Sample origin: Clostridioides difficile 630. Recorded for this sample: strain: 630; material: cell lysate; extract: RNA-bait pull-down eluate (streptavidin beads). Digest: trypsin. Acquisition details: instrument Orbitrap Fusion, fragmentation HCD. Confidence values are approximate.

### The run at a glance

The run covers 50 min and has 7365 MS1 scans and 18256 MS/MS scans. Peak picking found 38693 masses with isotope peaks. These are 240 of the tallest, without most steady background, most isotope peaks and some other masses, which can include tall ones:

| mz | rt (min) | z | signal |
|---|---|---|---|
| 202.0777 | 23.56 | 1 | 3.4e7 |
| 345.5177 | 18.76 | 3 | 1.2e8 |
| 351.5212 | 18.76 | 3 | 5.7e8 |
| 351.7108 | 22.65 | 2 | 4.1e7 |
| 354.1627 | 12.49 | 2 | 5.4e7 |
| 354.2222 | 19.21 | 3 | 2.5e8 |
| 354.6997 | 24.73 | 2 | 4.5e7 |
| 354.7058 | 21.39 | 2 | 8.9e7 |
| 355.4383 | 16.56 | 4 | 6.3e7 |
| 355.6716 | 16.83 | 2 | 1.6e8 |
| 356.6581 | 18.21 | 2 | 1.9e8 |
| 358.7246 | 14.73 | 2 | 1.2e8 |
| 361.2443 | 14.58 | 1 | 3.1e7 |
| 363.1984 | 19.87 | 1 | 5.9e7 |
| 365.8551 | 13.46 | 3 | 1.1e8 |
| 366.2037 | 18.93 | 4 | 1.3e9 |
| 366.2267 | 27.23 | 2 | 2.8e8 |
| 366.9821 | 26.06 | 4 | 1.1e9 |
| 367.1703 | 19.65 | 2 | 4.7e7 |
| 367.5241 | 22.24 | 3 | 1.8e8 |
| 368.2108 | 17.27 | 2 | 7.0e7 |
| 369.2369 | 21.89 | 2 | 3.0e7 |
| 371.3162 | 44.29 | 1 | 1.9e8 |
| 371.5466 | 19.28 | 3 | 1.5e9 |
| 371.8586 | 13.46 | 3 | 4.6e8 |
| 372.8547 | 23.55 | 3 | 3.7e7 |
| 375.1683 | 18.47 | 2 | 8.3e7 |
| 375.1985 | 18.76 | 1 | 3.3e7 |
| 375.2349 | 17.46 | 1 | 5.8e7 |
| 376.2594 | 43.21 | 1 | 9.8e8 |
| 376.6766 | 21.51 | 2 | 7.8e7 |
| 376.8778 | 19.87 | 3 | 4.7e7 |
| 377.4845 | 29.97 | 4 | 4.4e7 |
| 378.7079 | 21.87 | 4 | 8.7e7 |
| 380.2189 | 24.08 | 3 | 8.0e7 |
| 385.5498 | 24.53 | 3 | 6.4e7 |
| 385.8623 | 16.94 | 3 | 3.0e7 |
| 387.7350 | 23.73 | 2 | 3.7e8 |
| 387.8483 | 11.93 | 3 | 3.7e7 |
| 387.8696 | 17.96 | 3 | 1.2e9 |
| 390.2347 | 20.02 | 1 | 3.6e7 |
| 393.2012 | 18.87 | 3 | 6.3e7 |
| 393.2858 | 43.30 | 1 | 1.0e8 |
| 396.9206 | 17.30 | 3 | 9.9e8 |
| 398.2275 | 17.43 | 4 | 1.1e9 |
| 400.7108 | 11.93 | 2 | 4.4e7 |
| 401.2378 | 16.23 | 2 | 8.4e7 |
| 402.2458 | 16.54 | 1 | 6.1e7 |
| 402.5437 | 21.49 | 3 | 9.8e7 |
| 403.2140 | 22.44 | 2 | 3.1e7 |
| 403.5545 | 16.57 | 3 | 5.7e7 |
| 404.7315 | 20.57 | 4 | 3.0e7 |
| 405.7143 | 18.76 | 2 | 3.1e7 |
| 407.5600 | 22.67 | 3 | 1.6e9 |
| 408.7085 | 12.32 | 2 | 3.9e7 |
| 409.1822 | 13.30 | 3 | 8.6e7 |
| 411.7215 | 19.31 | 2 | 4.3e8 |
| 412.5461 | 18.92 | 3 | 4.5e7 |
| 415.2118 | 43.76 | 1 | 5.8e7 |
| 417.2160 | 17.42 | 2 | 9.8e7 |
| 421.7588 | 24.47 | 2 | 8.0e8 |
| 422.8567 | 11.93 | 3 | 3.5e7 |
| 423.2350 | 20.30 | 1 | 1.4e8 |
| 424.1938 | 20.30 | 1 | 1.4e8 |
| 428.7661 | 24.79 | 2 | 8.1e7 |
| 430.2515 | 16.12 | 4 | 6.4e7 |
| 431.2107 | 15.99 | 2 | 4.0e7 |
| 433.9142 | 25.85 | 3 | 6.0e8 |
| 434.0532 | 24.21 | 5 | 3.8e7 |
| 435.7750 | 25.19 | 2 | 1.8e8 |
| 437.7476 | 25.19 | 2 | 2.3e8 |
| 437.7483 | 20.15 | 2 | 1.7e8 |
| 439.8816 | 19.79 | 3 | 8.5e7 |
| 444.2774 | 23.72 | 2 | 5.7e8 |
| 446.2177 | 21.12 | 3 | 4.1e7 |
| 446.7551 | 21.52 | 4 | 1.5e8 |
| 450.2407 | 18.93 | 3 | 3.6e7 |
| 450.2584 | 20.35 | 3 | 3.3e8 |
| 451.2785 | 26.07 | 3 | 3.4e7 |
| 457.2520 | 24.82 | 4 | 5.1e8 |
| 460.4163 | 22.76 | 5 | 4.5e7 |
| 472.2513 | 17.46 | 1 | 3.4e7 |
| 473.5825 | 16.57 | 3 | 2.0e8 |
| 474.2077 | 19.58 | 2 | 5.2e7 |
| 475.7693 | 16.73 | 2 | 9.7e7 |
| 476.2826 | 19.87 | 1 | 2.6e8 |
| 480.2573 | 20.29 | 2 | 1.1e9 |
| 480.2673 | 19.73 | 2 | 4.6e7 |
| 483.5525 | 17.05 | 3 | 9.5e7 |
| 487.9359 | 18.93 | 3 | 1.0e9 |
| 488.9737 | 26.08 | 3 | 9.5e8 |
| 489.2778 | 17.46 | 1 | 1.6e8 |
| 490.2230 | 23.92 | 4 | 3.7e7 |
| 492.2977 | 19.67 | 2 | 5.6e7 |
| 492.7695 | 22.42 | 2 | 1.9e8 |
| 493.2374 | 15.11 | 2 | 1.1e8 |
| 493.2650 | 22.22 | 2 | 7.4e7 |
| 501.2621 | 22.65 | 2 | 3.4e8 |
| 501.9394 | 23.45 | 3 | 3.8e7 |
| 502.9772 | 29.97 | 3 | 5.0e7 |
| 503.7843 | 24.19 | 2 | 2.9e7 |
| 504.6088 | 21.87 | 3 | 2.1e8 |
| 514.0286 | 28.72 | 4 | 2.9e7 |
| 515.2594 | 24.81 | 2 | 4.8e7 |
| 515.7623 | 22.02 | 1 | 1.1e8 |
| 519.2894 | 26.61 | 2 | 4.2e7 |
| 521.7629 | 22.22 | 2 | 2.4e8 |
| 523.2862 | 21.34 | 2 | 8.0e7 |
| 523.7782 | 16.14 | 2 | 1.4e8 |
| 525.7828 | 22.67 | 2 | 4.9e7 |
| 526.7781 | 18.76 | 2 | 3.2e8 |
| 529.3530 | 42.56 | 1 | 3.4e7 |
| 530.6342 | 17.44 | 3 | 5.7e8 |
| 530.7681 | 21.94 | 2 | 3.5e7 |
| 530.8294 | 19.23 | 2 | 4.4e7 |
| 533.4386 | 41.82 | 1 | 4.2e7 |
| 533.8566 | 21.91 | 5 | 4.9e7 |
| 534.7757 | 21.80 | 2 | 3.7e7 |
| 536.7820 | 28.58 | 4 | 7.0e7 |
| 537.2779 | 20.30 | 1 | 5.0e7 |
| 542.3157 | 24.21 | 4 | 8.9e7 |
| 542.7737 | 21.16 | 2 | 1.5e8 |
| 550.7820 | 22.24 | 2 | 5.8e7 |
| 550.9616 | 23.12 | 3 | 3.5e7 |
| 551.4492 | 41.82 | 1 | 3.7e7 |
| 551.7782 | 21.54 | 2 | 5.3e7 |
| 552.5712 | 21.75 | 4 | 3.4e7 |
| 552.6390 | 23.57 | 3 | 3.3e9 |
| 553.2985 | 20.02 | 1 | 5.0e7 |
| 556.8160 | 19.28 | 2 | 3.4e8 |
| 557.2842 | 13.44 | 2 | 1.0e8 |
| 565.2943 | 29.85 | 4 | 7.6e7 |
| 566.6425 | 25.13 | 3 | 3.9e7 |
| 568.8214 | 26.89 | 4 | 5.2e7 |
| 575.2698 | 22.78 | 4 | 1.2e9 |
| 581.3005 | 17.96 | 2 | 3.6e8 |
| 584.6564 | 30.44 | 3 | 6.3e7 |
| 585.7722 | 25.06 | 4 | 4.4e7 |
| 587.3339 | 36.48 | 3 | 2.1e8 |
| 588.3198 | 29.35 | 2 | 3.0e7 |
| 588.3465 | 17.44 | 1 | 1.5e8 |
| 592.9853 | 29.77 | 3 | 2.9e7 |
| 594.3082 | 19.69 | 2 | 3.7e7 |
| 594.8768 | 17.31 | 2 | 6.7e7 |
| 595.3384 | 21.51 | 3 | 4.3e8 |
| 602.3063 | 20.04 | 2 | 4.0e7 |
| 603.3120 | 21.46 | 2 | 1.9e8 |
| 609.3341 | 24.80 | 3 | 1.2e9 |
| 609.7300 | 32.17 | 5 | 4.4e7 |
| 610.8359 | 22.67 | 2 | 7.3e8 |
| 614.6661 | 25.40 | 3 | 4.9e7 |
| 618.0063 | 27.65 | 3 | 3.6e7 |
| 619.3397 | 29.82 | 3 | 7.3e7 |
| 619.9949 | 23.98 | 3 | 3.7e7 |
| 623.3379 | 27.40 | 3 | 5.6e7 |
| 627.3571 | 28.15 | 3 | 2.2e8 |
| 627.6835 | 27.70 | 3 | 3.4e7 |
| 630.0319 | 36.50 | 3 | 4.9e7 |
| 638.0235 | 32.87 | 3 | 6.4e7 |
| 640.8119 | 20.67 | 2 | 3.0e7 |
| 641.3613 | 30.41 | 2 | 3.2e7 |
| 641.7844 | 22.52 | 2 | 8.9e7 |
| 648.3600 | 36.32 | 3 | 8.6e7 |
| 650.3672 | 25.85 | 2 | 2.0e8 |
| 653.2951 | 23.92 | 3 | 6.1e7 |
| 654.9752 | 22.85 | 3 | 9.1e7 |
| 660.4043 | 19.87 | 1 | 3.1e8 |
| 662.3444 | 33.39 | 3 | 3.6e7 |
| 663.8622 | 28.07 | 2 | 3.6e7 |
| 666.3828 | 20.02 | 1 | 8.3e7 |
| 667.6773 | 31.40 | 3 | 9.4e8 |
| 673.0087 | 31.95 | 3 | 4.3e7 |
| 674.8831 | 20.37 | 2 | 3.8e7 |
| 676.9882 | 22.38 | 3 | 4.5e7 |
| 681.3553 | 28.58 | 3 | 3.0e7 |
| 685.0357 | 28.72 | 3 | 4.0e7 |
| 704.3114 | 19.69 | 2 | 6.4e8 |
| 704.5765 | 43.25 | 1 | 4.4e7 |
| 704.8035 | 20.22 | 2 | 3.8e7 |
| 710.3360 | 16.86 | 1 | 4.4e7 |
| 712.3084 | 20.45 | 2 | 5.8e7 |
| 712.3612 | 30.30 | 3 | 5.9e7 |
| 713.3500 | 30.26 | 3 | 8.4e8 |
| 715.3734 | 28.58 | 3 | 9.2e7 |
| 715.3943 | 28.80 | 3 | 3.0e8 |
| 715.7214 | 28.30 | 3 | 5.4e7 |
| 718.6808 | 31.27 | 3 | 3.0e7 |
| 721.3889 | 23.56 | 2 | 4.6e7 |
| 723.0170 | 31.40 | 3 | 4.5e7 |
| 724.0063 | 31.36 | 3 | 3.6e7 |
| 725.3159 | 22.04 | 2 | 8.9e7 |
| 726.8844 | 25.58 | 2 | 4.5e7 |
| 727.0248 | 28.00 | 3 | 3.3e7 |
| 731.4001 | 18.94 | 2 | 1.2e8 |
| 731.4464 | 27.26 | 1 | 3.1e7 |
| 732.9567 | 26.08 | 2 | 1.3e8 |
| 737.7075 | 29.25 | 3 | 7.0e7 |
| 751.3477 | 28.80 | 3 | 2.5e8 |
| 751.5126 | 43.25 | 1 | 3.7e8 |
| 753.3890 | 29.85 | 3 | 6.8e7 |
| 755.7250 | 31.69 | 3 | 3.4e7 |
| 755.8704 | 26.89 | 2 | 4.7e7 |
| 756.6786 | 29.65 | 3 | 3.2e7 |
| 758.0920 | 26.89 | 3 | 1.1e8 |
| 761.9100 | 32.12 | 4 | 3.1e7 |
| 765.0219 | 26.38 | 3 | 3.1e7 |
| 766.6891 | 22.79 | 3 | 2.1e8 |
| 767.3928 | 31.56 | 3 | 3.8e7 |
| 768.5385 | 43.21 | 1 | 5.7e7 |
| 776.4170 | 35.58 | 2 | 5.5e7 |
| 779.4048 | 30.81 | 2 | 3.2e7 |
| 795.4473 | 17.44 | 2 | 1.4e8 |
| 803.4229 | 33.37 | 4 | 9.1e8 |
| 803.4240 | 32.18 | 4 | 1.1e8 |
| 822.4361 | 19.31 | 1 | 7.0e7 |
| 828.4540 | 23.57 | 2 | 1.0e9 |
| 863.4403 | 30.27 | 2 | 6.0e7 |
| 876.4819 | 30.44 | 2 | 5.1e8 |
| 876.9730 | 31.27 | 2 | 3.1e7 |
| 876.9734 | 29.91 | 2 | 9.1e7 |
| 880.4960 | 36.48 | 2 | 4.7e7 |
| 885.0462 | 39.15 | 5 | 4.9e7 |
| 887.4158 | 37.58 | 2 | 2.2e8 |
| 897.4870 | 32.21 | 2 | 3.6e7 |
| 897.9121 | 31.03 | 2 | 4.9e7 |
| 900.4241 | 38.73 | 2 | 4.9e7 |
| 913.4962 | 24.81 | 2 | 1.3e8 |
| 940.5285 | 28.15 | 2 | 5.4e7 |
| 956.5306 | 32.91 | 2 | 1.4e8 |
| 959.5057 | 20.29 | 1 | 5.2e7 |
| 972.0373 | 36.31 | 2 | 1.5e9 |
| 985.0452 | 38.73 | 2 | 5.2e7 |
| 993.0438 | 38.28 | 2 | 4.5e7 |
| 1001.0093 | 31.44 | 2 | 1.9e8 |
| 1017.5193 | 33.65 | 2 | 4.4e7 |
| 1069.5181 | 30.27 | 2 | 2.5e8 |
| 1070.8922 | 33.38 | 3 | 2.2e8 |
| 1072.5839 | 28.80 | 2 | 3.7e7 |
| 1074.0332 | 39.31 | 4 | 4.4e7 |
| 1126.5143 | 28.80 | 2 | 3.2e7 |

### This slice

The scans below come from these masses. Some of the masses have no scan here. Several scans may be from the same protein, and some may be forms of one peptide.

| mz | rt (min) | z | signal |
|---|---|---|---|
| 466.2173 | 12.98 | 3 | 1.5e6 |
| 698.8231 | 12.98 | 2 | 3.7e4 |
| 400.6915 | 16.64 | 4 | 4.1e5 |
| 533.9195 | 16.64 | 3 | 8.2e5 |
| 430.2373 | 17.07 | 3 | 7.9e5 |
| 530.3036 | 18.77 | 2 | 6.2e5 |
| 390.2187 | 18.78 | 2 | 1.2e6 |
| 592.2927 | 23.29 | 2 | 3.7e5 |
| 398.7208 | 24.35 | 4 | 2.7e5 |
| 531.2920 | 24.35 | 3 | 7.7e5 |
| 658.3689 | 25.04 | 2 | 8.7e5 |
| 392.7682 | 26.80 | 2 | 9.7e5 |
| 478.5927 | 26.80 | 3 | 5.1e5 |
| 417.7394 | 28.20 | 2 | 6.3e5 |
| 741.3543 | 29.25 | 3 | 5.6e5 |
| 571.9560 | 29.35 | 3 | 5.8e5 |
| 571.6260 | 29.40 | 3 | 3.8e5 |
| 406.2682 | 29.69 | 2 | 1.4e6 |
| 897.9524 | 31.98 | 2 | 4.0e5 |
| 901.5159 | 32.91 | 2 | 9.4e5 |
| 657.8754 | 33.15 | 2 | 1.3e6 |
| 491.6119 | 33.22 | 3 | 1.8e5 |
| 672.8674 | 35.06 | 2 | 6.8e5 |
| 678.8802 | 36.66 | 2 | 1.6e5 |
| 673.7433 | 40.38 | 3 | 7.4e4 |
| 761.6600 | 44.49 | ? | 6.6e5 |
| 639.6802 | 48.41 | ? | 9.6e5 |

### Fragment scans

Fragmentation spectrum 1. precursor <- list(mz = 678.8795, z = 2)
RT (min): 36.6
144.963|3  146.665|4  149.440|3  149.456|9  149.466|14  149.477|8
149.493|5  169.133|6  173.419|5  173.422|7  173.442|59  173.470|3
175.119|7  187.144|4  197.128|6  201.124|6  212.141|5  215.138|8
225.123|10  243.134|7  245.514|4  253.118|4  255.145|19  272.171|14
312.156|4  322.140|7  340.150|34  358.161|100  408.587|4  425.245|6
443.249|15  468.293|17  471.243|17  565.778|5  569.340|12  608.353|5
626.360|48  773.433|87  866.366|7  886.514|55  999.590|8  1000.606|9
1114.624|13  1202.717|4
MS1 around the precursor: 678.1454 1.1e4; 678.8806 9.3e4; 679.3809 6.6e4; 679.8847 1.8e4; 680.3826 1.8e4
Marked peaks:
PV-CO internal: 169.133
y1: 175.119
PV internal: 197.128
a2: 215.138
b2-H2O: 225.123
b2: 243.134
y2-NH3: 255.145
y2: 272.171
b3-H2O: 340.150
b3: 358.161
a4: 443.249
y4: 468.293
b4: 471.243
y5: 569.340
y6-H2O: 608.353
y6: 626.360
y7: 773.433
y8: 886.514
y9: 999.590
y10: 1114.624
Candidate peptides:
- (ac)-LSDILFGTPVPR (prob. 85%)
From: Carbon monoxide dehydrogenase (cooS1, Q189R4)

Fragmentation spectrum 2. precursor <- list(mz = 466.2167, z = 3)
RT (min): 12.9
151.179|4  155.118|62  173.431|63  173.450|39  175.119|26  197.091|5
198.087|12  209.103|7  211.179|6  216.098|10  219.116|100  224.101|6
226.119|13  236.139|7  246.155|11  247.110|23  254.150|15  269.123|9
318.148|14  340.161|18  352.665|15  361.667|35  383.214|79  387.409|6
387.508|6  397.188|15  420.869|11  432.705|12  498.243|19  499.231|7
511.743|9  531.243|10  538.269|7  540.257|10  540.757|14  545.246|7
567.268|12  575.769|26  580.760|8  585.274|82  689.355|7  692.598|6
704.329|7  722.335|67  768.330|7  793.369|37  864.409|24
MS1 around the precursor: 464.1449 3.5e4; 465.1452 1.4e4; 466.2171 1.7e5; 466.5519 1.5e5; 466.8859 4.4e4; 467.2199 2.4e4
Marked peaks:
y1: 175.119
GGT-H2O internal: 198.087
AH internal: 209.103
GGT internal: 216.098
a2: 219.116
y2: 246.155
b2: 247.110
b3-CH4SO: 254.150
b3: 318.148
y6-H2O²⁺: 352.665
y6²⁺: 361.667
y3: 383.214
y7²⁺: 397.188
y8²⁺: 432.705
y4: 498.243
y10²⁺: 511.743
y11-H2O²⁺: 531.243
y11²⁺: 540.257
y5-H2O: 567.268
y12²⁺: 575.769
y5: 585.274
y6-H2O: 704.329
y6: 722.335
y7: 793.369
y8: 864.409
Candidate peptides:
- M(ox)VAGGTAAHSDHAR (prob. 99%)
From: Carbon monoxide dehydrogenase (cooS1, Q189R4)

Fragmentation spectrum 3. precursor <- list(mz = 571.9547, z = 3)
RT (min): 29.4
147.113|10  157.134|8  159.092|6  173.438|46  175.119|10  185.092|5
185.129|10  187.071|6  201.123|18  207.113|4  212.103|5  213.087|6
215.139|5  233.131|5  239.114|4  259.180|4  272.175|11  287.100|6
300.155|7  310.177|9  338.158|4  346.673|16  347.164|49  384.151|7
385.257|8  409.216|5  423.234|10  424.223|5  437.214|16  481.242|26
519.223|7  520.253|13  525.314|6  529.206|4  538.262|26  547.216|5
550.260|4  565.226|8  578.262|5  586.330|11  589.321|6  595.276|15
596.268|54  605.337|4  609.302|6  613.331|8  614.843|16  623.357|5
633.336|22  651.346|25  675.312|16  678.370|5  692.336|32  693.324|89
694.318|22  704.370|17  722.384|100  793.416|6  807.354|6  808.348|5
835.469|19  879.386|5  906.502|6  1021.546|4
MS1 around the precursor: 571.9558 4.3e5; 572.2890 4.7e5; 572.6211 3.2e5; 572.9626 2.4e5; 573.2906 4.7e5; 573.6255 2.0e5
Marked peaks:
y1: 147.113
IA-CO internal: 157.134
DP-CO internal: 185.092
IA internal: 185.129
AD internal: 187.071
a2: 201.123
DP internal: 213.087
TL internal: 215.139
HT internal: 239.114
N(deam)GN internal: 287.100
b3: 300.155
y2: 310.177
y6²⁺: 347.164
PN(deam)GN internal: 384.151
IAHT internal: 423.234
y3: 424.223
b4: 437.214
y4: 481.242
b5-H2O: 520.253
b5: 538.262
PN(deam)GNY internal: 547.216
y5: 596.268
b6-H2O: 633.336
b6: 651.346
y6: 693.324
b7-H2O: 704.370
b7: 722.384
y7: 808.348
b8: 835.469
y8: 879.386
b9: 906.502
Candidate peptides:
- DIAHTLALADPN(deam)GNYK (prob. 95%)
From: Carbon monoxide dehydrogenase (cooS1, Q189R4)

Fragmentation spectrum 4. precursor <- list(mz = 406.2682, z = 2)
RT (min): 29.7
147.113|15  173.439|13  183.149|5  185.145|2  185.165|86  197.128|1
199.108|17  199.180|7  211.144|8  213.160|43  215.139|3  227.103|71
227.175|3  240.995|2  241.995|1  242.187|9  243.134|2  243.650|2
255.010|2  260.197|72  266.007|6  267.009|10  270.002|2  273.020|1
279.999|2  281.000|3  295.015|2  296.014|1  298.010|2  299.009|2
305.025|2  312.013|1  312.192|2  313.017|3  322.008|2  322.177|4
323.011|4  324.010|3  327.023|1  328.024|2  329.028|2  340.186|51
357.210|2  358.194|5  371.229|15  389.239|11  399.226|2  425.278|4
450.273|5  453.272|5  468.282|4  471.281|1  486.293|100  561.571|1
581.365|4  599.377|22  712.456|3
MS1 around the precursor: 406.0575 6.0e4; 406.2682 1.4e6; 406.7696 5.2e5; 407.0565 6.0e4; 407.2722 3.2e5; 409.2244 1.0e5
Marked peaks:
y1: 147.113
IP-CO internal: 183.149
a2: 185.165
PE-CO internal: 199.108
LI-CO internal: 199.180
IP internal: 211.144
b2: 213.160
EL-CO internal: 215.139
PE internal: 227.103
LI internal: 227.175
y2-H2O: 242.187
EL internal: 243.134
y4²⁺: 243.650
y2: 260.197
IPE-H2O internal: 322.177
IPE internal: 340.186
y3-H2O: 371.229
y3: 389.239
LIPE internal: 453.272
y4-H2O: 468.282
y4: 486.293
y5-H2O: 581.365
y5: 599.377
y6: 712.456
Candidate peptides:
- VLIPELK (prob. 99%)
From: Carbon monoxide dehydrogenase (cooS1, Q189R4)

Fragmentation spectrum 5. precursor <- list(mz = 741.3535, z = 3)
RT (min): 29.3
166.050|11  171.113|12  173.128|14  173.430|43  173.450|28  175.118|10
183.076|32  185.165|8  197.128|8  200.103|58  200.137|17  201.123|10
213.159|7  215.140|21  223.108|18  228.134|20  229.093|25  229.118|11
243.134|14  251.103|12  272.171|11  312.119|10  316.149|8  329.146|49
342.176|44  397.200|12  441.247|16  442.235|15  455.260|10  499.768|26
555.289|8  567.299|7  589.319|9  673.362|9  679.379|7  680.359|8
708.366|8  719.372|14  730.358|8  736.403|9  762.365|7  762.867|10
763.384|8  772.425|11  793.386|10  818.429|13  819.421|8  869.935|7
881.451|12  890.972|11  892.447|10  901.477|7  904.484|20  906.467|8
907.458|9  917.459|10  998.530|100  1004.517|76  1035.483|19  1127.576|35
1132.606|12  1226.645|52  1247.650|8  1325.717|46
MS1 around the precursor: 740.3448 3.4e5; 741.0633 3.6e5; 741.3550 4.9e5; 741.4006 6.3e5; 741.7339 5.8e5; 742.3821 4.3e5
Marked peaks:
y1: 175.118
a2: 223.108
b2: 251.103
y5: 589.319
y6-NH3: 719.372
y13-CH4SO²⁺: 730.358
y6: 736.403
y13²⁺: 762.365
y13²⁺ isotope: 762.867
y8: 907.458
y9: 1004.517
y10: 1132.606
y11: 1247.650
Candidate peptides:
- YSFSTIM(ox)EDKPGNFAELTR (prob. 99%)
From: L-threonine dehydratase catabolic TdcB (tdcB, Q182J9)

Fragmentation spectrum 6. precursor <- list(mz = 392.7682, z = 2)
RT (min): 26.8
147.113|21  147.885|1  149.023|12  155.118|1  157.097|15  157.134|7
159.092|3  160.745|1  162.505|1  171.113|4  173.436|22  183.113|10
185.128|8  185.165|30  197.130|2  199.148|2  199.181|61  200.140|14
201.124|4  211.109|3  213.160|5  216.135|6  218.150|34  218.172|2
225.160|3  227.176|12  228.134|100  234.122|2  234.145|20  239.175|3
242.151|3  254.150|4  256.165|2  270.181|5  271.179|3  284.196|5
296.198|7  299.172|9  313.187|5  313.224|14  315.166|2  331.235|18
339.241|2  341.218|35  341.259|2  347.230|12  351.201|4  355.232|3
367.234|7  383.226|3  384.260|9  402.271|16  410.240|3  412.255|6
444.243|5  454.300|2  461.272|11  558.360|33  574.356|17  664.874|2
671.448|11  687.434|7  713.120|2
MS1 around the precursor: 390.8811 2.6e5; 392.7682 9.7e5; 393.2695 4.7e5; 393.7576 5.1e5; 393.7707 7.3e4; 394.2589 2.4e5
Marked peaks:
y1: 147.113
a2: 199.181
y2-H2O: 200.140
y2-NH3: 201.124
y2: 218.150
b2: 227.176
GVA internal: 228.134
ALA internal: 256.165
IGV internal: 270.181
b3: 284.196
y3-H2O: 313.224
y3: 331.235
IGVA internal: 341.218
VALA internal: 355.232
parent-NH3²⁺: 384.260
y4: 402.271
b5: 454.300
y6: 558.360
y7: 671.448
Candidate peptides:
- IIGVALAK (prob. 99%)
From: L-threonine dehydratase catabolic TdcB (tdcB, Q182J9)

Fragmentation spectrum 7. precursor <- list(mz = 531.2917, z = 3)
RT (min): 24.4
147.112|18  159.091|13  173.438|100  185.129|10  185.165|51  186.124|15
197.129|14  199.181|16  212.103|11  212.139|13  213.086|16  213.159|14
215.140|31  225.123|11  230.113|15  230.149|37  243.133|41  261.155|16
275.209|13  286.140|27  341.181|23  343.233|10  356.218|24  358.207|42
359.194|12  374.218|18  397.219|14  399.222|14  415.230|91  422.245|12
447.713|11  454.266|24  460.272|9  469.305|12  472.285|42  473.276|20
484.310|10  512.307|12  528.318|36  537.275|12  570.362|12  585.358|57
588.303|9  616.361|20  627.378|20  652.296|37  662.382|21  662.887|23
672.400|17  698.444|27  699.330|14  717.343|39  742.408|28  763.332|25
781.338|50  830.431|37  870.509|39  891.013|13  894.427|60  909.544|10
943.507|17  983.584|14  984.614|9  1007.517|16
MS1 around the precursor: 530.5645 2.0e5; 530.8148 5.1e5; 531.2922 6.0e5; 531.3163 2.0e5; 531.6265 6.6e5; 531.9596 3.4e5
Marked peaks:
y1: 147.112
b2-H2O: 212.139
b2: 230.149
y2: 275.209
b3-H2O: 341.181
ELI internal: 356.218
b3: 359.194
y3: 422.245
y7²⁺: 447.713
b4-H2O: 454.266
ELII internal: 469.305
b4: 472.285
y4-CH4SO: 473.276
KELI internal: 484.310
y4: 537.275
b5: 585.358
y5-CH4SO: 588.303
y5: 652.296
b6: 698.444
y6-CH4SO: 717.343
y6-H2O: 763.332
y6: 781.338
y7-CH4SO: 830.431
y7: 894.427
y8-CH4SO: 943.507
y8: 1007.517
Candidate peptides:
- TKELIILEDDM(ox)KK (prob. 99%)
From: Ferredoxin--NADP(+) reductase subunit alpha (CD630_15360, Q18C55)

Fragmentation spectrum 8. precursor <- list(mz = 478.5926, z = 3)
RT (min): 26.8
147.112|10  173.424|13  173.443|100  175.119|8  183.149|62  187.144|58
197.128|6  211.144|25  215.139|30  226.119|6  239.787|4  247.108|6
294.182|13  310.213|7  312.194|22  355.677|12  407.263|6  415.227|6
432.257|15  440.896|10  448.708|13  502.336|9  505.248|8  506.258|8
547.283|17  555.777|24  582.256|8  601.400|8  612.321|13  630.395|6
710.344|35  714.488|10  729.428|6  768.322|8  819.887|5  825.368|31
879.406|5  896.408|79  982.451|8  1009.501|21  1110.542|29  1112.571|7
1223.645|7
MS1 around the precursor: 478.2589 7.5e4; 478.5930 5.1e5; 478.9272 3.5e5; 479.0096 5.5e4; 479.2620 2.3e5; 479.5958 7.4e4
Marked peaks:
y1: 147.112
a2: 183.149
LT-CO internal: 187.144
LT-H2O internal: 197.128
b2: 211.144
LT internal: 215.139
PLT-H2O internal: 294.182
PLT internal: 312.194
y5²⁺: 355.677
b4-H2O: 407.263
y3-NH3: 415.227
y3: 432.257
y11³⁺: 440.896
y7²⁺: 448.708
y8²⁺: 505.248
y4: 547.283
y9²⁺: 555.777
y10²⁺: 612.321
y5: 710.344
y6: 825.368
y7: 896.408
y8: 1009.501
y9: 1110.542
y10: 1223.645
Candidate peptides:
- IPLTIADYDREK (prob. 99%)
From: Ferredoxin--NADP(+) reductase subunit alpha (CD630_15360, Q18C55)

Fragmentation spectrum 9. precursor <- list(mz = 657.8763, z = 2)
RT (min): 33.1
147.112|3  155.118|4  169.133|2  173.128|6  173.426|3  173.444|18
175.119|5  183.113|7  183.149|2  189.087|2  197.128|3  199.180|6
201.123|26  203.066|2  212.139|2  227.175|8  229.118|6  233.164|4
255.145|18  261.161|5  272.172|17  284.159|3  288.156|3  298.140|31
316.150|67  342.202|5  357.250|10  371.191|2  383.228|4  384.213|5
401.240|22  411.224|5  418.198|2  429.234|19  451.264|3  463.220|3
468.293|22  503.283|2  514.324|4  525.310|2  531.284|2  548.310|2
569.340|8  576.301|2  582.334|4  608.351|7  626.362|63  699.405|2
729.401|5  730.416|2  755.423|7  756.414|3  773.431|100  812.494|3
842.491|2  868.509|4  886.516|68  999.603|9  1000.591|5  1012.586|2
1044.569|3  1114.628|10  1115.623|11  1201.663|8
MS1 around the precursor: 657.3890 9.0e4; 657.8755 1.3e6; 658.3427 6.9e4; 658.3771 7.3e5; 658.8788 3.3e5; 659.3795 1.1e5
Compared with scan 1, this peptide measures about 42.01 Da lighter. Recurring here: that scan's y2, y4, y5, y6, y7, y8, y9 and y10. Shifted by that mass: that scan's b2 to 201.123, b3 to 316.150, b4 to 429.234.
Marked peaks:
PV-CO internal: 169.133
a2: 173.128
y1: 175.119
b2-H2O: 183.113
PV internal: 197.128
IL-CO internal: 199.180
b2: 201.123
SD internal: 203.066
IL internal: 227.175
DI internal: 229.118
LF-CO internal: 233.164
y2-NH3: 255.145
LF internal: 261.161
y2: 272.172
a3: 288.156
b3-H2O: 298.140
b3: 316.150
DIL internal: 342.202
a4: 401.240
b4-H2O: 411.224
b4: 429.234
y4-NH3: 451.264
y4: 468.293
y5: 569.340
y6-H2O: 608.351
y6: 626.362
y7-H2O: 755.423
y7: 773.431
y8-H2O: 868.509
y8: 886.516
y9: 999.603
y10: 1114.628
y10 isotope: 1115.623
y11: 1201.663
Candidate peptides:
- LSDILFGTPVPR (prob. 99%)
From: Carbon monoxide dehydrogenase (cooS1, Q189R4)

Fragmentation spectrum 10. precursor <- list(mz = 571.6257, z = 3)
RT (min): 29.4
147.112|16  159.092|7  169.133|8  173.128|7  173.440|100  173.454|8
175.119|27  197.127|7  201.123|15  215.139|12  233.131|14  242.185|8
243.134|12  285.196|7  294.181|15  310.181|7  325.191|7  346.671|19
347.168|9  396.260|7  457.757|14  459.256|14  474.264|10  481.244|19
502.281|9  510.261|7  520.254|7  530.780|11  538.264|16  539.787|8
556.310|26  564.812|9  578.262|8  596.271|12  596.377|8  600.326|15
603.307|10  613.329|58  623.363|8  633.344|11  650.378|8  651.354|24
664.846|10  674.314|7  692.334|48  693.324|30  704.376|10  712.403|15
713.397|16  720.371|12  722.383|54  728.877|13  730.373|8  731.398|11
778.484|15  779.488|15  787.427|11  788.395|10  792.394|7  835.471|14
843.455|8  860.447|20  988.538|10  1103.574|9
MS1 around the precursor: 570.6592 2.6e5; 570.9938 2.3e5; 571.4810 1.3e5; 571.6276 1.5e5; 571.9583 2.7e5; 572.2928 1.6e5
Against scan 3, the neutral mass is about 0.99 Da lighter. The peaks in common include that scan's b5, b6, b7, b8, y1, y2 and y4. Shifted by that mass, divided by the ion's charge: that scan's y6 to 692.334, y6²⁺ to 346.671.
Marked peaks:
y1: 147.112
a2: 201.123
y2: 310.181
y6²⁺: 346.671
y4: 481.244
b5-H2O: 520.254
b5: 538.264
y5-NH3: 578.262
b6-H2O: 633.344
b6: 651.354
y6: 692.334
b7-H2O: 704.376
b7: 722.383
b8: 835.471
Candidate peptides:
- DIAHTLALADPNGNYK (prob. 99%)
From: Carbon monoxide dehydrogenase (cooS1, Q189R4)

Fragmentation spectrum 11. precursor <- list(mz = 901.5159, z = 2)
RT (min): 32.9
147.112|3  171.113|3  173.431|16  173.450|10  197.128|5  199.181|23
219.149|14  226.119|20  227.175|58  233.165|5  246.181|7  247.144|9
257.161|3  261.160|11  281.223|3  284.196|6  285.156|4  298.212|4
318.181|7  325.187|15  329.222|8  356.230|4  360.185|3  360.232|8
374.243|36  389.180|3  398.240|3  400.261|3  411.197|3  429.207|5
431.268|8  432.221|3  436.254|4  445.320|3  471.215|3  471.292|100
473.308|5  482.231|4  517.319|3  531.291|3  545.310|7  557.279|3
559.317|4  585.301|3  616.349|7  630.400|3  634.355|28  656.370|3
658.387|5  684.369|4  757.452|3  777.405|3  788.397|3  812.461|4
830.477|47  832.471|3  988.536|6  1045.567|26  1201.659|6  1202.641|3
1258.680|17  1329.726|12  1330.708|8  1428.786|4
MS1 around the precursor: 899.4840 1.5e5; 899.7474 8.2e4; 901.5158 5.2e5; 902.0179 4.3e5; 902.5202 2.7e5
Marked peaks:
y1: 147.112
VA internal: 171.113
PV internal: 197.128
a2: 199.181
FV-CO internal: 219.149
PQ internal: 226.119
b2: 227.175
LF-CO internal: 233.165
y2: 246.181
FV internal: 247.144
LF internal: 261.160
VAGG internal: 285.156
FVA internal: 318.181
PQV internal: 325.187
b3-H2O: 356.230
b3: 374.243
YPQ internal: 389.180
LFVA internal: 431.268
a4: 445.320
y4: 471.292
b4: 473.308
PVYPQ internal: 585.301
a7: 630.400
y5: 634.355
b7: 658.387
PVYPQV internal: 684.369
y7: 830.477
y9: 988.536
y10: 1045.567
y12: 1201.659
y13: 1258.680
y14: 1329.726
b15: 1428.786
Candidate peptides:
- ILFVAGGVGSAPVYPQVK (prob. 99%)
From: Ferredoxin--NADP(+) reductase subunit alpha (CD630_15360, Q18C55)

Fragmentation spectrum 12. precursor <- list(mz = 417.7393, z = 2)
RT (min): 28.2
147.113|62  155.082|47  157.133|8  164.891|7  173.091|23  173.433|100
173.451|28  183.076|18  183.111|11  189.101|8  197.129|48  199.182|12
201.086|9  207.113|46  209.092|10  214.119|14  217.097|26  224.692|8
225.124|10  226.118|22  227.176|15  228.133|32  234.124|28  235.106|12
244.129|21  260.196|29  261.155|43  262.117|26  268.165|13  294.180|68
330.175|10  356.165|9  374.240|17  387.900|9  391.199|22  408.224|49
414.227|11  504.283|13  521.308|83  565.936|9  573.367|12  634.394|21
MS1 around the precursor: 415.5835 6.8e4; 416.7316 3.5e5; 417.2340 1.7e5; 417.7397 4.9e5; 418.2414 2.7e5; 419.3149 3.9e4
Marked peaks:
y1: 147.113
a2: 173.091
b2-H2O: 183.076
b2: 201.086
y4²⁺: 261.155
y2: 294.180
y3-NH3: 391.199
y3: 408.224
y4-NH3: 504.283
y4: 521.308
y5: 634.394
Candidate peptides:
- EAILNFK (prob. 98%)
From: Carbon monoxide dehydrogenase (cooS1, Q189R4)

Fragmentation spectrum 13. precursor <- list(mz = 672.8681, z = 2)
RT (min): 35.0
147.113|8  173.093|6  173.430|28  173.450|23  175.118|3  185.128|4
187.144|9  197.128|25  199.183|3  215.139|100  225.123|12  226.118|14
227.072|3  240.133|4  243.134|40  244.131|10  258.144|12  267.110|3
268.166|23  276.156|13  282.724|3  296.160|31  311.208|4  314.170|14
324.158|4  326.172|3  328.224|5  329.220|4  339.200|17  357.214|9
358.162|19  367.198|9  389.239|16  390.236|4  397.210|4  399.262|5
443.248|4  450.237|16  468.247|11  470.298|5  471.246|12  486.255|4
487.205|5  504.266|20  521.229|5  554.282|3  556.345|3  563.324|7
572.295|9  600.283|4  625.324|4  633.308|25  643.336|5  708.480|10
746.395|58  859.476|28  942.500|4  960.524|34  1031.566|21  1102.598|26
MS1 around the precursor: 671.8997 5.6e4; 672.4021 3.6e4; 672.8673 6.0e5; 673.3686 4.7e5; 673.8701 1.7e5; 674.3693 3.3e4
Marked peaks:
y1: 147.113
AT internal: 173.093
LA internal: 185.128
a2: 215.139
b2-H2O: 225.123
AAT-H2O internal: 226.118
b2: 243.134
AAT internal: 244.131
y2-H2O: 258.144
y2: 276.156
b3-H2O: 296.160
b3: 314.170
TII internal: 328.224
LAAT internal: 357.214
IED internal: 358.162
b4-H2O: 367.198
y3: 389.239
ATII internal: 399.262
b5-H2O: 468.247
IIED internal: 471.246
b5: 486.255
EDIE internal: 487.205
y4: 504.266
y5: 633.308
y6: 746.395
y7: 859.476
y8: 960.524
y9: 1031.566
y10: 1102.598
Candidate peptides:
- ELAATIIEDIEK (prob. 99%)
From: Carbon monoxide dehydrogenase (cooS1, Q189R4)

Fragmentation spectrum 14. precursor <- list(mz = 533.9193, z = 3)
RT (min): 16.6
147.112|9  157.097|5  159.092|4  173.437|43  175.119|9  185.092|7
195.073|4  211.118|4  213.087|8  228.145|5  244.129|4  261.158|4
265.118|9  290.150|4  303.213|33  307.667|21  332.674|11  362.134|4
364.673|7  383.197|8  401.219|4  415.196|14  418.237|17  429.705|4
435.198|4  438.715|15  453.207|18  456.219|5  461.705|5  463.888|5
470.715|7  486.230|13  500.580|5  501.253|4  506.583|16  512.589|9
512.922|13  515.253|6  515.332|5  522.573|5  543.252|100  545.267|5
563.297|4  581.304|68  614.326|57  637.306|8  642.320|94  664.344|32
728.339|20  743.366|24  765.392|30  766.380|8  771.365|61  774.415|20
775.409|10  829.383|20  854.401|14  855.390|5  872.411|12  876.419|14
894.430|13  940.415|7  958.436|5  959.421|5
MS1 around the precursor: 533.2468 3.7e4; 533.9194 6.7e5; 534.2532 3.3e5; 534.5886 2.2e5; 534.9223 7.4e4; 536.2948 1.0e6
Marked peaks:
y1: 147.112
GV internal: 157.097
b2-NH3: 211.118
b2: 228.145
y2: 303.213
y5-CH4SO²⁺: 332.674
y5²⁺: 364.673
y6-CH4SO²⁺: 383.197
y6²⁺: 415.196
y3: 418.237
YDR internal: 435.198
y7-H2O²⁺: 470.715
b4: 486.230
parent-CH4SO³⁺: 512.589
parent-CH4SO³⁺ isotope: 512.922
a5: 515.253
b5: 543.252
y4-H2O: 563.297
y4: 581.304
a6: 614.326
b6: 642.320
y5-CH4SO: 664.344
y5: 728.339
a7: 743.366
y6-CH4SO: 765.392
b7: 771.365
y6: 829.383
b8-H2O: 854.401
b8-NH3: 855.390
b8: 872.411
y7-CH4SO: 894.430
y7-H2O: 940.415
y7: 958.436
Candidate peptides:
- AREEGVETM(ox)YDRK (prob. 99%)
From: Carbon monoxide dehydrogenase (cooS1, Q189R4)

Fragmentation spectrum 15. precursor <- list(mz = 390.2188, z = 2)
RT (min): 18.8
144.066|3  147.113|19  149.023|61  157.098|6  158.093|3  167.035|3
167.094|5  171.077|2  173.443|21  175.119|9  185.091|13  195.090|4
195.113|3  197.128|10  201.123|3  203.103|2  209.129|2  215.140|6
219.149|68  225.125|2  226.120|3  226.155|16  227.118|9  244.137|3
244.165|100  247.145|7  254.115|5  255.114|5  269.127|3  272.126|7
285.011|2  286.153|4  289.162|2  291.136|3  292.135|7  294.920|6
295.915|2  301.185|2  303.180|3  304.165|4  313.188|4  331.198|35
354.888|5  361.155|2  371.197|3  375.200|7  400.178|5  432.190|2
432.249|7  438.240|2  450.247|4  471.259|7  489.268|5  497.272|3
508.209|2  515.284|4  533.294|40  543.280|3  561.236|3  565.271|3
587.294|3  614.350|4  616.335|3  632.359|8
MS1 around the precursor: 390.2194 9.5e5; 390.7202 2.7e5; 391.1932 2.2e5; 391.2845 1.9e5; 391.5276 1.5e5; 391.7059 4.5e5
Marked peaks:
y1: 147.113
SP-CO internal: 157.098
SP internal: 185.091
VT internal: 201.123
TT internal: 203.103
a2: 219.149
y2-H2O: 226.155
y2: 244.165
b2: 247.145
y3-H2O: 313.188
y3: 331.198
y4: 432.249
y5-H2O: 515.284
y5: 533.294
y6-H2O: 614.350
y6: 632.359
Candidate peptides:
- FVTTSPK (prob. 99%)
From: Carbon monoxide dehydrogenase (cooS1, Q189R4)

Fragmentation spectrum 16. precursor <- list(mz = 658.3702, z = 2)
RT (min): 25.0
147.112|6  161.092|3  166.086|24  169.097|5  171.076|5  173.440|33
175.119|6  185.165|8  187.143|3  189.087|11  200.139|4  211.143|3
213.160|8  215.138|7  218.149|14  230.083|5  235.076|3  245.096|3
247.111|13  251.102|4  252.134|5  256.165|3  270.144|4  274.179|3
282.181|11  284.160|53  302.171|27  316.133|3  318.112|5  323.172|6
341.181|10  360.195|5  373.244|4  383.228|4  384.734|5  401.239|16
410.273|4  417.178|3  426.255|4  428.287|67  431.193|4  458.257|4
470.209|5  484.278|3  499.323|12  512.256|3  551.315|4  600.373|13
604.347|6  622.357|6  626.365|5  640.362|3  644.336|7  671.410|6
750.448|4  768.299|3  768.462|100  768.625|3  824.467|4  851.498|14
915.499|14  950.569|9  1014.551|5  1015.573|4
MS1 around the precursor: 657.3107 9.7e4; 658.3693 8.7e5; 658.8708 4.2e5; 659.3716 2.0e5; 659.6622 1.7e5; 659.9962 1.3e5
Marked peaks:
y1: 147.112
a2: 161.092
PA internal: 169.097
b2-H2O: 171.076
IV-CO internal: 185.165
TI-CO internal: 187.143
b2: 189.087
y2-H2O: 200.139
PL internal: 211.143
IV internal: 213.160
TI internal: 215.138
y2: 218.149
M(ox)P internal: 245.096
VM(ox) internal: 247.111
PAT-H2O internal: 252.134
PAT internal: 270.144
a3: 274.179
APL internal: 282.181
b3-H2O: 284.160
b3: 302.171
M(ox)PA internal: 316.133
PATA internal: 341.181
IVM(ox) internal: 360.195
a4: 373.244
b4-H2O: 383.228
y8²⁺: 384.734
b4: 401.239
y4-H2O: 410.273
M(ox)PAT internal: 417.178
y9-CH4SO²⁺: 426.255
y4: 428.287
y9²⁺: 458.257
b5-CH4SO: 484.278
y5: 499.323
PATAPL internal: 551.315
y6: 600.373
parent-CH4SO²⁺: 626.365
y7: 671.410
y8-H2O: 750.448
y8: 768.462
y9-CH4SO: 851.498
y9: 915.499
y10-CH4SO: 950.569
Candidate peptides:
- STIVM(ox)PATAPLAK (prob. 99%)
From: L-threonine dehydratase catabolic TdcB (tdcB, Q182J9)

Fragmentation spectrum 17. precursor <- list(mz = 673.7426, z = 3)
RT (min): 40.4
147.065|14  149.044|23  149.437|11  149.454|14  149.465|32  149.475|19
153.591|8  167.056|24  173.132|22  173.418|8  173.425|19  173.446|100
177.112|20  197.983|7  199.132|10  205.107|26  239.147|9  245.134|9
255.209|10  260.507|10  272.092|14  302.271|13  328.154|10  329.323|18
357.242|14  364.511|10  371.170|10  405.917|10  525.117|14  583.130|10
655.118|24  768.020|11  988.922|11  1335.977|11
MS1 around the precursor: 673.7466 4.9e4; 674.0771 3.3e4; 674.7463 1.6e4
Marked peaks: nothing assigned
Candidate peptides: not identified

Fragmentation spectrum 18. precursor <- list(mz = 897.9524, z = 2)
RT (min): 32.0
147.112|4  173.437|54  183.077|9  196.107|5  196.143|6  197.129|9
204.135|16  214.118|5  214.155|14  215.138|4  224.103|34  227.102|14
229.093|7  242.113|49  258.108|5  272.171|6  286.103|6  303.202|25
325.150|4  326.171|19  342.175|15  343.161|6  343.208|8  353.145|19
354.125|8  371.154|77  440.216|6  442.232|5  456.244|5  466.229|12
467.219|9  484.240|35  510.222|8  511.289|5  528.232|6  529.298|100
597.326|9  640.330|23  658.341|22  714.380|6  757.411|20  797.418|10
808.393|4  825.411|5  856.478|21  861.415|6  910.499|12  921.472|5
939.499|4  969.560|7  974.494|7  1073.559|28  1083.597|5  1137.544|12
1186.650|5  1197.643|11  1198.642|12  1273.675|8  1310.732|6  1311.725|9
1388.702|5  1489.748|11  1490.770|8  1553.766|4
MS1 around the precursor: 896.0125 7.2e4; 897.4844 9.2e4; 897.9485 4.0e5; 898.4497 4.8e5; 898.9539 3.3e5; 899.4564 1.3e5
Marked peaks:
a2: 214.155
y2: 272.171
b3-NH3: 326.171
y3: 343.208
b4-H2O: 440.216
b5-NH3: 528.232
b6-H2O: 640.330
b6: 658.341
y6: 714.380
y7-CH4SO: 797.418
y14-NH3²⁺: 825.411
y7: 861.415
y8-CH4SO: 910.499
y8: 974.494
y9-CH4SO: 1073.559
y9: 1137.544
y10-CH4SO: 1186.650
y11-CH4SO: 1273.675
y12-CH4SO: 1388.702
y13-CH4SO: 1489.748
y13: 1553.766
Candidate peptides:
- QLTDSIYLM(ox)EIEAPR (prob. 99%)
From: Ferredoxin--NADP(+) reductase subunit alpha (CD630_15360, Q18C55)

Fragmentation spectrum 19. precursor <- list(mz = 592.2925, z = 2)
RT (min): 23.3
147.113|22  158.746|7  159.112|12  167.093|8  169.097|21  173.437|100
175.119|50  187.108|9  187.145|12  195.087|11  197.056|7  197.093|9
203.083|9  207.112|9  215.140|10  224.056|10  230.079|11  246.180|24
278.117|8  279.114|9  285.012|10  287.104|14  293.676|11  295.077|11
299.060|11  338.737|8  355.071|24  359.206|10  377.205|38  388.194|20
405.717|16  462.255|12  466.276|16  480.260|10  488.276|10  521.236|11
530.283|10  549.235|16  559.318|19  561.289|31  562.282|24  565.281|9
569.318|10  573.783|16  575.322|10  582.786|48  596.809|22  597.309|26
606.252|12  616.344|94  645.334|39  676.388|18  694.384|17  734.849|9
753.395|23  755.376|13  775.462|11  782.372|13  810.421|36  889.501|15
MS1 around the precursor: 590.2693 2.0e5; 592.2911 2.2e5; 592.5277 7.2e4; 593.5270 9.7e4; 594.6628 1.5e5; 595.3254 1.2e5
Marked peaks:
y1: 147.113
y2: 246.180
b2: 295.077
y4: 462.255
y6: 676.388
y7: 775.462
y8: 889.501
Candidate peptides:
- M(ox)M(ox)NVTLTDVK (prob. 90%)
From: L-threonine dehydratase catabolic TdcB (tdcB, Q182J9)

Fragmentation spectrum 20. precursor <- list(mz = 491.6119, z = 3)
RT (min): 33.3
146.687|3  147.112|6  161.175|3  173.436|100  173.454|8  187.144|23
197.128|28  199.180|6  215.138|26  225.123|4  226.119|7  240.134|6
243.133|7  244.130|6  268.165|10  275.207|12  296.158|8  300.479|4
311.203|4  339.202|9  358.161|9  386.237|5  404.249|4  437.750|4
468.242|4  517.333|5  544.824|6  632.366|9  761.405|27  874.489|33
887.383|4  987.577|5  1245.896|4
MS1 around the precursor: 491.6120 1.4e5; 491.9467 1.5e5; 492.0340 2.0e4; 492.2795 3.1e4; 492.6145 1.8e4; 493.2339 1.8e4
Relative to scan 13, this peptide measures about 128.09 Da heavier. Recurring here: that scan's b2 and y1. Shifted by that mass: scan 13's y2 to 404.249 (y3 here), y3 to 517.333 (y4 here), y4 to 632.366 (y5 here), y5 to 761.405 (y6 here), y6 to 874.489 (y7 here).
Marked peaks:
y1: 147.112
a2: 215.138
b2-H2O: 225.123
AAT-H2O internal: 226.119
b2: 243.133
AAT internal: 244.130
y2: 275.207
b3-H2O: 296.158
IED internal: 358.161
y3-H2O: 386.237
y3: 404.249
y7²⁺: 437.750
b5-H2O: 468.242
y4: 517.333
y9²⁺: 544.824
y5: 632.366
y6: 761.405
y7: 874.489
y8: 987.577
Candidate peptides:
- ELAATIIEDIEKK (prob. 99%)
From: Carbon monoxide dehydrogenase (cooS1, Q189R4)

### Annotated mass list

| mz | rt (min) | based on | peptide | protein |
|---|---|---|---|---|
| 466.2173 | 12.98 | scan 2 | M(ox)VAGGTAAHSDHAR | cooS1 |
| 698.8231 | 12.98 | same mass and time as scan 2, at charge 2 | M(ox)VAGGTAAHSDHAR | cooS1 |
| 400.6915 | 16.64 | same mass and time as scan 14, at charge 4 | AREEGVETM(ox)YDRK | cooS1 |
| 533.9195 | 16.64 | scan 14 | AREEGVETM(ox)YDRK | cooS1 |
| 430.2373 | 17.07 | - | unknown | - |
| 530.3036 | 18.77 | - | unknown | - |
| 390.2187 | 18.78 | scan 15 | FVTTSPK | cooS1 |
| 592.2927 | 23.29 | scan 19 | M(ox)M(ox)NVTLTDVK | tdcB |
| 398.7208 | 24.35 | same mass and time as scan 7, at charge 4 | TKELIILEDDM(ox)KK | Ferredoxin--NADP(+) reductase subunit alpha (Q18C55) |
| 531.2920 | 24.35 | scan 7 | TKELIILEDDM(ox)KK | Ferredoxin--NADP(+) reductase subunit alpha (Q18C55) |
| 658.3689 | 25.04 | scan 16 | STIVM(ox)PATAPLAK | tdcB |
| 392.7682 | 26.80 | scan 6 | IIGVALAK | tdcB |
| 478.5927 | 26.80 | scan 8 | IPLTIADYDREK | Ferredoxin--NADP(+) reductase subunit alpha (Q18C55) |
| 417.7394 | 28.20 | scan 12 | EAILNFK | cooS1 |
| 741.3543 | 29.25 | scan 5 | YSFSTIM(ox)EDKPGNFAELTR | tdcB |
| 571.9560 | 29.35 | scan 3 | DIAHTLALADPN(deam)GNYK | cooS1 |
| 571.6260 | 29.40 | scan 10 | DIAHTLALADPNGNYK | cooS1 |
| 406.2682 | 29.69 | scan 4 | VLIPELK | cooS1 |
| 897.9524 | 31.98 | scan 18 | QLTDSIYLM(ox)EIEAPR | Ferredoxin--NADP(+) reductase subunit alpha (Q18C55) |
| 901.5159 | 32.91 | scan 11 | ILFVAGGVGSAPVYPQVK | Ferredoxin--NADP(+) reductase subunit alpha (Q18C55) |
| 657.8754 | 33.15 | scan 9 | LSDILFGTPVPR | cooS1 |
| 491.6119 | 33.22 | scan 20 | ELAATIIEDIEKK | cooS1 |
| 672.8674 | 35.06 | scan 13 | ELAATIIEDIEK | cooS1 |
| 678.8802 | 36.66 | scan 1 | (ac)-LSDILFGTPVPR | cooS1 |
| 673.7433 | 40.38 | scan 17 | unknown | - |
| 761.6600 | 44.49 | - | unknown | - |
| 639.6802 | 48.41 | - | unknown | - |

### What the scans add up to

- Scans 1, 2, 3, 4, 9, 10, 12, 13, 14, 15 and 20: 9 peptides of Carbon monoxide dehydrogenase (cooS1, Q189R4). These scans cover residues 19-31, 81-110, 223-234, 345-351, 377-383, 390-396 and 609-621 of its 639 residues.
- Scans 5, 6, 16 and 19: 4 peptides of L-threonine dehydratase catabolic TdcB (tdcB, Q182J9). These scans cover residues 1-10, 96-108, 318-325 and 330-348 of its 405 residues.
- Scans 7, 8, 11 and 18: 4 peptides of Ferredoxin--NADP(+) reductase subunit alpha (CD630_15360, Q18C55). These scans cover residues 10-24, 46-57, 109-126 and 143-155 of its 297 residues.